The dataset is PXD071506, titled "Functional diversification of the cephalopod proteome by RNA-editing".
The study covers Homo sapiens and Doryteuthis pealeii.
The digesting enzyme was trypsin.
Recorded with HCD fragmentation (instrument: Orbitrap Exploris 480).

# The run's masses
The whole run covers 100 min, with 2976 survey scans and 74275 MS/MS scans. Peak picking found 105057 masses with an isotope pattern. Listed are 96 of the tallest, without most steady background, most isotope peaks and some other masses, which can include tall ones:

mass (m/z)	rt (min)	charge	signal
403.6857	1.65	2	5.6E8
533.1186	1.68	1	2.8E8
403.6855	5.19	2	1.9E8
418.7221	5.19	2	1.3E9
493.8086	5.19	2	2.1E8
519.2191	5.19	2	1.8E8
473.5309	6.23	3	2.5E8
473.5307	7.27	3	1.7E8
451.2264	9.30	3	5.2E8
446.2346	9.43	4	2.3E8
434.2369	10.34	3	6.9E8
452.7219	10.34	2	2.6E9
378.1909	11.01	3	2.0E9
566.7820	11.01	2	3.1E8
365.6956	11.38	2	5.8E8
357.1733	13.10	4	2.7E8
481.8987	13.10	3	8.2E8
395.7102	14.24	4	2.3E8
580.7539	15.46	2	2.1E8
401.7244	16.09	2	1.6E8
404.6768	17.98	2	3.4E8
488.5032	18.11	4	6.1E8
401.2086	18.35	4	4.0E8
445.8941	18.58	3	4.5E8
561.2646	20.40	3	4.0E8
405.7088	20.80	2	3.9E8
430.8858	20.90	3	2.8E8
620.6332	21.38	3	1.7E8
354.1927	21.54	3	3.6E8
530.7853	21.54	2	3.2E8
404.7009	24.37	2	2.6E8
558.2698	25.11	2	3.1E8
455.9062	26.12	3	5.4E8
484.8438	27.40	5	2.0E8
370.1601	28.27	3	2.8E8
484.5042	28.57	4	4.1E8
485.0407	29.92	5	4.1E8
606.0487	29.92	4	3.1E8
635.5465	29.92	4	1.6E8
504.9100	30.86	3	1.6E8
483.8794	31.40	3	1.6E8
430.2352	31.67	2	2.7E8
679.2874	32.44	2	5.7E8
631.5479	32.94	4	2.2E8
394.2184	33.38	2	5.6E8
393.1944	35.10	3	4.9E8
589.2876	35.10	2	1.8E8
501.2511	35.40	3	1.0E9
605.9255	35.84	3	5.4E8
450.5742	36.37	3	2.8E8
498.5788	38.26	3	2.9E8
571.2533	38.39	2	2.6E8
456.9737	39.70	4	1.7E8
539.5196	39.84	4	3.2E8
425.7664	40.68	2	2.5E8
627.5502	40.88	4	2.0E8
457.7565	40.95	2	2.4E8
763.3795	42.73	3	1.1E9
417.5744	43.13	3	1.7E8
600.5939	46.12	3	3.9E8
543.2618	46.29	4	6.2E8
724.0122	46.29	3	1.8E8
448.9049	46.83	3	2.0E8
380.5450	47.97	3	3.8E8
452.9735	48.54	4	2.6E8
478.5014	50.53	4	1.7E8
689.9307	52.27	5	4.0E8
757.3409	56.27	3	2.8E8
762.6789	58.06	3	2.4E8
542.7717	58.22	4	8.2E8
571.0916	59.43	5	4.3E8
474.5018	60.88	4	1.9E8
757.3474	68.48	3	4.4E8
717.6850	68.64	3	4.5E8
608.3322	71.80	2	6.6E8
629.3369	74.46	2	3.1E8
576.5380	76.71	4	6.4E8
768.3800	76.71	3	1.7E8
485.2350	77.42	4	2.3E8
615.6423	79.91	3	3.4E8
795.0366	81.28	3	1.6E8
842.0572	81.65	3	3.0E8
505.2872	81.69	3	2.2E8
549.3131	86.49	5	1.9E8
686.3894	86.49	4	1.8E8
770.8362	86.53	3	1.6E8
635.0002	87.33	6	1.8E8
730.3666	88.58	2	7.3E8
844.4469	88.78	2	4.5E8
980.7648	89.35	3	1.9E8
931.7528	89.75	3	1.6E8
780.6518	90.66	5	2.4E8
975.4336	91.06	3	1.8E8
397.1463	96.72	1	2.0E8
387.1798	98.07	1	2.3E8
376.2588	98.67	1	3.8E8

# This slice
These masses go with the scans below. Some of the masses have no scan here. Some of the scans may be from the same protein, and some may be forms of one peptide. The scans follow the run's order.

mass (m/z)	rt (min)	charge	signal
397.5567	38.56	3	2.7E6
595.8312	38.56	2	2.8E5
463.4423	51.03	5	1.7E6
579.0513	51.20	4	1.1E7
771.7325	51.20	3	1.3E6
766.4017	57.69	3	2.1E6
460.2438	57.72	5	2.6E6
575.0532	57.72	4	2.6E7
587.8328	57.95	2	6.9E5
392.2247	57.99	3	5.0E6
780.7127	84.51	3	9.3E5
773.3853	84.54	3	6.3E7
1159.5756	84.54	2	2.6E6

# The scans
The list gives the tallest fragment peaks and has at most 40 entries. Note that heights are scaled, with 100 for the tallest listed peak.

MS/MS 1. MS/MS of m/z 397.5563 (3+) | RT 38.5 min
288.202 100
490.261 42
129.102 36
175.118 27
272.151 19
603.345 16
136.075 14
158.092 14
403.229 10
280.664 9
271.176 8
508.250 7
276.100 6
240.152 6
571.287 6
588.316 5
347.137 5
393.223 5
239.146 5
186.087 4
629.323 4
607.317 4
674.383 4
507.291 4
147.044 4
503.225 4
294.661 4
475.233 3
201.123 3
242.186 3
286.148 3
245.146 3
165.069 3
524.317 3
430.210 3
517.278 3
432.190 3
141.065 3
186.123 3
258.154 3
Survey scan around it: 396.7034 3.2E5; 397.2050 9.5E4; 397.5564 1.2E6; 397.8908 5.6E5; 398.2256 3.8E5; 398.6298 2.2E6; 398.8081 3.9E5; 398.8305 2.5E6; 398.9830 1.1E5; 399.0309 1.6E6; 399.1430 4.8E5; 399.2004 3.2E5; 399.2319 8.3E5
Fragment annotation: 158.09 = y1-NH3, 175.12 = y1, 201.12 = LS internal, 242.19 = b2, 271.18 = y2-NH3, 276.10 = M[+15.9949]Q internal, 286.15 = b5-NH3 2+, 288.20 = y2, 294.66 = b5 2+, 347.14 = M[+15.9949]QA internal, 403.23 = y3, 475.23 = KM[+15.9949]QA internal, 490.26 = y4, 517.28 = b4, 524.32 = b5-CH4SO, 571.29 = b5-NH3, 588.32 = b5, 603.35 = y5, 674.38 = y6
Suggested sequence: LKM[+15.9949]QALSDLR [99%]
Protein: Non-muscle myosin II heavy chain (Q8SWQ7, Doryteuthis pealeii)

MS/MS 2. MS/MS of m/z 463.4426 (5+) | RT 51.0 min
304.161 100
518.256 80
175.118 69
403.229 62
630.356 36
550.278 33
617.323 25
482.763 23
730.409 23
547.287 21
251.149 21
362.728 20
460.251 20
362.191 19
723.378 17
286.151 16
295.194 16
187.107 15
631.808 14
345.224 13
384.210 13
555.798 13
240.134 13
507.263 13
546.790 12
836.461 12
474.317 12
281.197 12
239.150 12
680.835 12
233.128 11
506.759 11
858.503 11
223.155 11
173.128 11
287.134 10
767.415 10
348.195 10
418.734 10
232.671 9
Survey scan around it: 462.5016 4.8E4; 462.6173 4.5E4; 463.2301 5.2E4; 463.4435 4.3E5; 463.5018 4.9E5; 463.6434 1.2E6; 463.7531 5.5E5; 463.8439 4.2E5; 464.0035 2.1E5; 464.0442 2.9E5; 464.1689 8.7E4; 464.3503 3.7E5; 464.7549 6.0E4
Fragment annotation: 175.12 = y1, 223.16 = HL-CO internal, 239.15 = b2-H2O, 240.13 = b2-NH3, 251.15 = HL internal, 286.15 = y2-H2O, 287.13 = y2-NH3, 304.16 = y2, 362.19 = b6 2+, 403.23 = y3, 418.73 = b7 2+, 482.76 = b8 2+, 518.26 = y4, 546.79 = y9 2+, 547.29 = b9 2+, 617.32 = y5, 723.38 = b6, 730.41 = y6, 836.46 = b7, 858.50 = y7
Suggested sequence: KQLESHLQEQSM[+15.9949]KLVDVER [99%]
Protein: Non-muscle myosin II heavy chain (Q8SWQ7, Doryteuthis pealeii)

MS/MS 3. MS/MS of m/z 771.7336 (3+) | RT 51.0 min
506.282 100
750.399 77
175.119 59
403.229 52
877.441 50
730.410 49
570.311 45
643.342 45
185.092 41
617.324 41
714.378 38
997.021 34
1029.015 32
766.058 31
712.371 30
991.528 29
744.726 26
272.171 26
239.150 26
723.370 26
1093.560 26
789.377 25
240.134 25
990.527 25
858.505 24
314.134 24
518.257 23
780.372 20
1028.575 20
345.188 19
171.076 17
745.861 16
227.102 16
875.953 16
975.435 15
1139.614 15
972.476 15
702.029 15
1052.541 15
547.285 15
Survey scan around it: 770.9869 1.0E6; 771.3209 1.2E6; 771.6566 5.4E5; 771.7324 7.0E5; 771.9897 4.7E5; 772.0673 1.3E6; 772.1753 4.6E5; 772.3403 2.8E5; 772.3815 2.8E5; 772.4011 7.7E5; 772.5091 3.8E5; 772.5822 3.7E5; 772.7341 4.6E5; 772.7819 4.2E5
The same neutral mass as scan 2, in a different charge state and at about the same time. The peaks in common include that scan's b6, b9 2+, y1, y3, y4, y5, y6 and y7.
Fragment annotation: 175.12 = y1, 239.15 = b2-H2O, 240.13 = b2-NH3, 403.23 = y3, 518.26 = y4, 547.29 = b9 2+, 617.32 = y5, 723.37 = b6, 730.41 = y6, 750.40 = parent-CH4SO 3+, 766.06 = parent-NH3 3+, 858.51 = y7, 972.48 = y16 2+, 997.02 = y17-CH4SO 2+, 1028.58 = y9-CH4SO, 1029.02 = y17 2+, 1093.56 = b9
Suggested sequence: KQLESHLQEQSM[+15.9949]KLVDVER [99%]
Protein: Non-muscle myosin II heavy chain (Q8SWQ7, Doryteuthis pealeii)

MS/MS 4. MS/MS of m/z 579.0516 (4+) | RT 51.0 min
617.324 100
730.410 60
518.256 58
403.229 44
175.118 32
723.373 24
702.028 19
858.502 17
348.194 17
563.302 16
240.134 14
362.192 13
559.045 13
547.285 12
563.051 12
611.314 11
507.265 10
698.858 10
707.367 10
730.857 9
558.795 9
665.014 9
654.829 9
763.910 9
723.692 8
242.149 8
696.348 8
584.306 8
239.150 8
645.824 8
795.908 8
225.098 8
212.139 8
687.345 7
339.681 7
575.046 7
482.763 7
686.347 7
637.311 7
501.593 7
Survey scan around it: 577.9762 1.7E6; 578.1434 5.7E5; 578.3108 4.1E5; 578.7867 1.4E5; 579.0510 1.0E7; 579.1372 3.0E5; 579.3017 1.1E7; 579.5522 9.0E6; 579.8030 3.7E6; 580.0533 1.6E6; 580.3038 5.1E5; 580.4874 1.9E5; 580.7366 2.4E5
The same neutral mass as scan 2, at another charge and at about the same time. The peaks in common include that scan's b8 2+, b9 2+, y1, y3, y4, y5, y6 and y7.
Fragment annotation: 175.12 = y1, 225.10 = SH internal, 239.15 = b2-H2O, 240.13 = b2-NH3, 242.15 = QL internal, 362.19 = b6 2+, 403.23 = y3, 482.76 = b8 2+, 518.26 = y4, 547.29 = b9 2+, 563.05 = parent-CH4SO 4+, 563.30 = parent-CH4SO 4+ 13C, 611.31 = b10 2+, 617.32 = y5, 645.82 = b11-H2O 2+, 654.83 = b11 2+, 686.35 = y17 3+, 723.37 = b6, 730.41 = y6, 730.86 = y12-NH3 2+, 763.91 = y13-CH4SO 2+, 795.91 = y13 2+, 858.50 = y7
Suggested sequence: KQLESHLQEQSM[+15.9949]KLVDVER [99%]
Protein: Non-muscle myosin II heavy chain (Q8SWQ7, Doryteuthis pealeii)

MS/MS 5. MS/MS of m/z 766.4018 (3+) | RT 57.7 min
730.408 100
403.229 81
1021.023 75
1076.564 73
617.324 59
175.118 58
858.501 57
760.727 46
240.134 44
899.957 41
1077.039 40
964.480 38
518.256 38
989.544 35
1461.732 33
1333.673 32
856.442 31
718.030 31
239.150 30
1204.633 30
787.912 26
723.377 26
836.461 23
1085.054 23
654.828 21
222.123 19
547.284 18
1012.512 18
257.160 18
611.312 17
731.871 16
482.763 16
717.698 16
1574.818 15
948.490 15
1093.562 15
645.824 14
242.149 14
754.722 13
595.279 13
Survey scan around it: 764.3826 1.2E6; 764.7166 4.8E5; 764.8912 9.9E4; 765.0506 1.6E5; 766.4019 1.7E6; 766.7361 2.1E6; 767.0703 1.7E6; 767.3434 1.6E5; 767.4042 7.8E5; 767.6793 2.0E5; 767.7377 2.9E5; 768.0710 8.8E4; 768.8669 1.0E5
Relative to scan 2, the neutral mass is about 15.99 Da lighter. The peaks in common include scan 2's b8 2+, b9 2+, y1, y3, y4, y5, y6 and y7.
Fragment annotation: 175.12 = y1, 239.15 = b2-H2O, 240.13 = b2-NH3, 242.15 = QL internal, 257.16 = b2, 403.23 = y3, 482.76 = b8 2+, 518.26 = y4, 547.28 = b9 2+, 611.31 = b10 2+, 617.32 = y5, 645.82 = b11-H2O 2+, 654.83 = b11 2+, 723.38 = b6, 730.41 = y6, 760.73 = parent-NH3 3+, 787.91 = y13 2+, 836.46 = b7, 856.44 = y14 2+, 858.50 = y7, 899.96 = y15 2+, 964.48 = y16 2+, 989.54 = y8, 1012.51 = y17-NH3 2+, 1021.02 = y17 2+, 1085.05 = y18 2+, 1093.56 = b9, 1204.63 = y10, 1333.67 = y11, 1461.73 = y12, 1574.82 = y13
Suggested sequence: KQLESHLQEQSMKLVDVER [99%]
Protein: Non-muscle myosin II heavy chain (Q8SWQ7, Doryteuthis pealeii)

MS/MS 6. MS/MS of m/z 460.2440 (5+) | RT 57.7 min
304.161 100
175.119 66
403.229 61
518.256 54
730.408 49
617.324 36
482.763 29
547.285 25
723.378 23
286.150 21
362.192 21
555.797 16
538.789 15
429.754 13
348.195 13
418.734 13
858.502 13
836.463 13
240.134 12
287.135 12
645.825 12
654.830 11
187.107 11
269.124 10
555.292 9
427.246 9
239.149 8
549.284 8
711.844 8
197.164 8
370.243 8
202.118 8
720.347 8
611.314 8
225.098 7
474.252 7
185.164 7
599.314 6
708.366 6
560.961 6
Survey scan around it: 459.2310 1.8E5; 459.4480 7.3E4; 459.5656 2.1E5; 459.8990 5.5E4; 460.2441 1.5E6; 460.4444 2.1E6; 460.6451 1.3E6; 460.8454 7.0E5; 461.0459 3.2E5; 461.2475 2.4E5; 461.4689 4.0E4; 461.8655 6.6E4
The same neutral mass as scan 5, in a different charge state and at about the same time. Recurring here: scan 5's b10 2+, b11 2+, y1, y3, y4, y5, y6 and y7.
Fragment annotation: 175.12 = y1, 202.12 = y3 2+, 225.10 = SH internal, 239.15 = b2-H2O, 240.13 = b2-NH3, 286.15 = y2-H2O, 287.14 = y2-NH3, 304.16 = y2, 362.19 = b6 2+, 370.24 = b3, 403.23 = y3, 418.73 = b7 2+, 429.75 = y7 2+, 474.25 = b8-NH3 2+, 482.76 = b8 2+, 518.26 = y4, 538.79 = y9 2+, 547.29 = b9 2+, 560.96 = b14 3+, 599.31 = y5-H2O, 611.31 = b10 2+, 617.32 = y5, 645.83 = b11-H2O 2+, 654.83 = b11 2+, 708.37 = b18 3+, 720.35 = b12 2+, 723.38 = b6, 730.41 = y6, 836.46 = b7, 858.50 = y7
Suggested sequence: KQLESHLQEQSMKLVDVER [99%]
Protein: Non-muscle myosin II heavy chain (Q8SWQ7, Doryteuthis pealeii)

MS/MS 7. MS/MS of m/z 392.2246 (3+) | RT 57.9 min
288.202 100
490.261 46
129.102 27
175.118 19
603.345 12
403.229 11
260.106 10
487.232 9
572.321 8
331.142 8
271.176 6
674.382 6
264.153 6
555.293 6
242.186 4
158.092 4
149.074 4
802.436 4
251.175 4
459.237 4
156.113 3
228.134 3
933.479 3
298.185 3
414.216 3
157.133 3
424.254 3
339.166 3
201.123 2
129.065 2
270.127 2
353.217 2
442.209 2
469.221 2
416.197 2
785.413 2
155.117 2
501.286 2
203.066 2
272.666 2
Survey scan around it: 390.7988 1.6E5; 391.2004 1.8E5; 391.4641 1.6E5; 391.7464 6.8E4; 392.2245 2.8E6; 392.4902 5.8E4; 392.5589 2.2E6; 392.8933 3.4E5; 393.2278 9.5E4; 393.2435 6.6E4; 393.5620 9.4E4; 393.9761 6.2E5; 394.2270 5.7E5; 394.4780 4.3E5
Compared with scan 1, this peptide measures about 16.00 Da lighter. Shared peaks include scan 1's b2, y1, y2, y3, y4, y5 and y6. Shifted by that mass: that scan's b4 to 501.29, b5 to 572.32.
Fragment annotation: 158.09 = y1-NH3, 175.12 = y1, 201.12 = LS internal, 203.07 = SD internal, 242.19 = b2, 260.11 = MQ internal, 271.18 = y2-NH3, 288.20 = y2, 331.14 = MQA internal, 403.23 = y3, 459.24 = KMQA internal, 490.26 = y4, 501.29 = b4, 555.29 = b5-NH3, 572.32 = b5, 603.35 = y5, 674.38 = y6, 785.41 = y7-NH3, 802.44 = y7, 933.48 = y8
Suggested sequence: LKMQALSDLR [98%]
Protein: Non-muscle myosin II heavy chain (Q8SWQ7, Doryteuthis pealeii)

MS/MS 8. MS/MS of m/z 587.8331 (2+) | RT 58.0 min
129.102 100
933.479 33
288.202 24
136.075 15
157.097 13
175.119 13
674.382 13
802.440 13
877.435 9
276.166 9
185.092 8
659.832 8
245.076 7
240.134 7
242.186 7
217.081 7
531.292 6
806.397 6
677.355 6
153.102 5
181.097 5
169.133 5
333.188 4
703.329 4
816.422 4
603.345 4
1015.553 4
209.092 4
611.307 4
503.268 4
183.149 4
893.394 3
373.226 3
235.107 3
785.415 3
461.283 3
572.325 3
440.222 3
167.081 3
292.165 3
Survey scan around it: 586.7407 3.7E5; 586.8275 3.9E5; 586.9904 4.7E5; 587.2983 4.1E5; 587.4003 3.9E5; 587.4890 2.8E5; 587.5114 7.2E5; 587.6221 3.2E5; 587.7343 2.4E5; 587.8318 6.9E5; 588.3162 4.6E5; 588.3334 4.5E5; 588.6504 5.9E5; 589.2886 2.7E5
Same neutral mass as scan 7, at another charge and at about the same time. The peaks in common include that scan's b2, b5, y1, y2, y5, y6, y7 and y8.
Fragment annotation: 175.12 = y1, 242.19 = b2, 288.20 = y2, 373.23 = b3, 531.29 = y9 2+, 572.33 = b5, 603.35 = y5, 674.38 = y6, 785.42 = y7-NH3, 802.44 = y7, 933.48 = y8
Suggested sequence: LKMQALSDLR [99%]
Protein: Non-muscle myosin II heavy chain (Q8SWQ7, Doryteuthis pealeii)

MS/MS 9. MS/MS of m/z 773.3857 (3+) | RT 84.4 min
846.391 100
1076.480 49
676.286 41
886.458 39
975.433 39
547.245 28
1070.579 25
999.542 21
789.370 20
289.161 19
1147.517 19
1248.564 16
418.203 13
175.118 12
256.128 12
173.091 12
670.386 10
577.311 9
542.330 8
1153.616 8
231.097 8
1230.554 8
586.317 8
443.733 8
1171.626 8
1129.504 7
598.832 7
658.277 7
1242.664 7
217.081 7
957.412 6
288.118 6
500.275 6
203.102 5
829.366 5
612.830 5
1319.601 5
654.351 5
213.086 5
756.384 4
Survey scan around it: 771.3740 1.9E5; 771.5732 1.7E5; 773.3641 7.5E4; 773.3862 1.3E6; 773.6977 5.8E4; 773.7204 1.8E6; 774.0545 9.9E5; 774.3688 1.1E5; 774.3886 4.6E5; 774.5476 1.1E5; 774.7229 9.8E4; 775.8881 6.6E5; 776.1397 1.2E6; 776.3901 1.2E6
Fragment annotation: 173.09 = AT internal, 175.12 = y1, 203.10 = TE-CO internal, 213.09 = TE-H2O internal, 217.08 = TD internal, 231.10 = TE internal, 288.12 = TEG internal, 289.16 = y2, 418.20 = y3, 443.73 = b8 2+, 500.28 = b9 2+, 542.33 = b5, 547.25 = y4, 577.31 = b11-H2O 2+, 586.32 = b11 2+, 612.83 = b12-H2O 2+, 658.28 = y5-H2O, 670.39 = b6, 676.29 = y5, 756.38 = b15-H2O 2+, 789.37 = y6, 829.37 = y7-NH3, 846.39 = y7, 886.46 = b8, 975.43 = y8, 999.54 = b9, 1070.58 = b10, 1076.48 = y9, 1129.50 = y10-H2O, 1147.52 = y10, 1153.62 = b11-H2O, 1171.63 = b11, 1230.55 = y11-H2O, 1242.66 = b12, 1248.56 = y11, 1319.60 = y12
Suggested sequence: KVSNLQTDLATATEGLEEENR [99%]
Protein: Non-muscle myosin II heavy chain (Q8SWQ7, Doryteuthis pealeii)

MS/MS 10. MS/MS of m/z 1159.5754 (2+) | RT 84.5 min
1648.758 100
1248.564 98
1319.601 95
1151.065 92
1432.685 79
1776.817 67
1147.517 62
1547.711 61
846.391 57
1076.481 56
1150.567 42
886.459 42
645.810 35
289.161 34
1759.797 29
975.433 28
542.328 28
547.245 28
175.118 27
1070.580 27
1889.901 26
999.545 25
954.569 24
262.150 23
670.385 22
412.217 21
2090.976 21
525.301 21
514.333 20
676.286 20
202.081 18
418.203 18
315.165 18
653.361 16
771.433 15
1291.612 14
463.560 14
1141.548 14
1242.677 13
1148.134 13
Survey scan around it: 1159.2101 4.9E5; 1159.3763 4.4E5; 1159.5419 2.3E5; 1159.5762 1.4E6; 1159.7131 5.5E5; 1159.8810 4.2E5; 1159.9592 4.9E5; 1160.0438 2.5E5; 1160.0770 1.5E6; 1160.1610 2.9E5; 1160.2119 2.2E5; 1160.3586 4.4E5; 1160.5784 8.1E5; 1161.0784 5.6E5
Same neutral mass as scan 9, in a different charge state and at about the same time. The peaks in common include that scan's y4, y5, y7, y8, y9, y10, y11 and y12.
Fragment annotation: 175.12 = y1, 202.08 = SN internal, 289.16 = y2, 315.17 = SNL internal, 412.22 = b4-NH3, 418.20 = y3, 514.33 = a5, 525.30 = b5-NH3, 542.33 = b5, 547.25 = y4, 653.36 = b6-NH3, 670.39 = b6, 676.29 = y5, 771.43 = b7, 846.39 = y7, 886.46 = b8, 975.43 = y8, 999.55 = b9, 1070.58 = b10, 1076.48 = y9, 1147.52 = y10, 1150.57 = parent-H2O 2+, 1151.07 = parent-NH3 2+, 1248.56 = y11, 1319.60 = y12, 1432.69 = y13, 1547.71 = y14, 1648.76 = y15, 1759.80 = y16-NH3, 1776.82 = y16, 1889.90 = y17, 2090.98 = y19
Suggested sequence: KVSNLQTDLATATEGLEEENR [99%]
Protein: Non-muscle myosin II heavy chain (Q8SWQ7, Doryteuthis pealeii)

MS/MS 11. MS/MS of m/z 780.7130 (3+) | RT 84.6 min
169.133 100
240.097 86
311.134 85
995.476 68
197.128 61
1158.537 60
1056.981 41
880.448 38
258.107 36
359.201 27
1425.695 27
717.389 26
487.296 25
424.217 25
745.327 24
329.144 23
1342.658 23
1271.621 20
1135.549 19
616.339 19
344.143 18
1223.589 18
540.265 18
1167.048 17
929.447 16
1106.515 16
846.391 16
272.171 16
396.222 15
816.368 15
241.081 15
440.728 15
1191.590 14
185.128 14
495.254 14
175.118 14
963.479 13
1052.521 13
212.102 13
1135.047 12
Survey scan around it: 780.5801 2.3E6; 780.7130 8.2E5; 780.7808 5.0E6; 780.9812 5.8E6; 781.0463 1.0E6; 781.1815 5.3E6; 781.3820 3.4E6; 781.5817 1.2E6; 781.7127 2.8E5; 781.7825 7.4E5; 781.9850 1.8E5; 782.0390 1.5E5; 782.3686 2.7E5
Fragment annotation: 175.12 = y1, 846.39 = y7, 1056.98 = y19 2+, 1106.52 = y20 2+
Suggested sequence: KVSNLQTDLATATEGLEEENR and a sodium ion in place of a proton (+21.982 Da), position not fixed by the fragments [25%]; or FSESAVTFVLTYRSRTC[+57.0215]C[+57.0215]R [15%]
Protein: Non-muscle myosin II heavy chain (Q8SWQ7, Doryteuthis pealeii), if the peptide is right

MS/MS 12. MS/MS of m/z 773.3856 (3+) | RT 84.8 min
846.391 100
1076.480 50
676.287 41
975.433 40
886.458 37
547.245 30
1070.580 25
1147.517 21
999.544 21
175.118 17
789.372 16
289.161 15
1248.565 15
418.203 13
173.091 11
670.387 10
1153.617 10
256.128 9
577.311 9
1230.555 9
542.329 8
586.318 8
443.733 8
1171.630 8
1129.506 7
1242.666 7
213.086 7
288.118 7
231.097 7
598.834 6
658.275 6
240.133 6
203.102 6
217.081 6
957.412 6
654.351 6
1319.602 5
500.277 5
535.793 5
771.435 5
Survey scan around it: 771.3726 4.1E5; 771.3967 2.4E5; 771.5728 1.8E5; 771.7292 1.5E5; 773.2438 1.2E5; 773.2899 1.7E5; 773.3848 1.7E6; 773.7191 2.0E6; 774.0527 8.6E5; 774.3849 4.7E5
Same precursor as scan 9 and at about the same time. Shared peaks include scan 9's y5, y6, y7, y8, y9, y10, y11 and y12.
Fragment annotation: 173.09 = AT internal, 175.12 = y1, 203.10 = TE-CO internal, 213.09 = TE-H2O internal, 217.08 = TD internal, 231.10 = TE internal, 288.12 = TEG internal, 289.16 = y2, 418.20 = y3, 443.73 = b8 2+, 500.28 = b9 2+, 535.79 = b10 2+, 542.33 = b5, 547.25 = y4, 577.31 = b11-H2O 2+, 586.32 = b11 2+, 658.28 = y5-H2O, 670.39 = b6, 676.29 = y5, 771.44 = b7, 789.37 = y6, 846.39 = y7, 886.46 = b8, 975.43 = y8, 999.54 = b9, 1070.58 = b10, 1076.48 = y9, 1129.51 = y10-H2O, 1147.52 = y10, 1153.62 = b11-H2O, 1171.63 = b11, 1230.56 = y11-H2O, 1242.67 = b12, 1248.57 = y11, 1319.60 = y12
Suggested sequence: KVSNLQTDLATATEGLEEENR [99%]
Protein: Non-muscle myosin II heavy chain (Q8SWQ7, Doryteuthis pealeii)

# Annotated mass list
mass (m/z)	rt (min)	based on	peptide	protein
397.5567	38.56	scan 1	LKM[+15.9949]QALSDLR	Non-muscle myosin II heavy chain (Q8SWQ7)
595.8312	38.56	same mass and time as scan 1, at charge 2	LKM[+15.9949]QALSDLR	Non-muscle myosin II heavy chain (Q8SWQ7)
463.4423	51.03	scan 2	KQLESHLQEQSM[+15.9949]KLVDVER	Non-muscle myosin II heavy chain (Q8SWQ7)
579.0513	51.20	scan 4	KQLESHLQEQSM[+15.9949]KLVDVER	Non-muscle myosin II heavy chain (Q8SWQ7)
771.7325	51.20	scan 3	KQLESHLQEQSM[+15.9949]KLVDVER	Non-muscle myosin II heavy chain (Q8SWQ7)
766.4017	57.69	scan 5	KQLESHLQEQSMKLVDVER	Non-muscle myosin II heavy chain (Q8SWQ7)
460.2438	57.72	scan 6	KQLESHLQEQSMKLVDVER	Non-muscle myosin II heavy chain (Q8SWQ7)
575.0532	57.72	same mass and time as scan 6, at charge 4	KQLESHLQEQSMKLVDVER	Non-muscle myosin II heavy chain (Q8SWQ7)
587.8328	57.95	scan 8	LKMQALSDLR	Non-muscle myosin II heavy chain (Q8SWQ7)
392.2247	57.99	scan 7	LKMQALSDLR	Non-muscle myosin II heavy chain (Q8SWQ7)
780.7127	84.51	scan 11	KVSNLQTDLATATEGLEEENR, carrying a sodium ion in place of a proton (+21.982 Da) at an undetermined site (only a guess)	Non-muscle myosin II heavy chain (Q8SWQ7), if the peptide is right
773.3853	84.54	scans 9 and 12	KVSNLQTDLATATEGLEEENR	Non-muscle myosin II heavy chain (Q8SWQ7)
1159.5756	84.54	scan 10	KVSNLQTDLATATEGLEEENR	Non-muscle myosin II heavy chain (Q8SWQ7)

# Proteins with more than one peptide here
- Scans 1, 2, 3, 4, 5, 6, 7, 8, 9, 10 and 12: 3 peptides of Non-muscle myosin II heavy chain (Q8SWQ7, Doryteuthis pealeii). These scans cover residues 1256-1274 and 1310-1340 of its 1964 residues. Scan 11 may belong here too.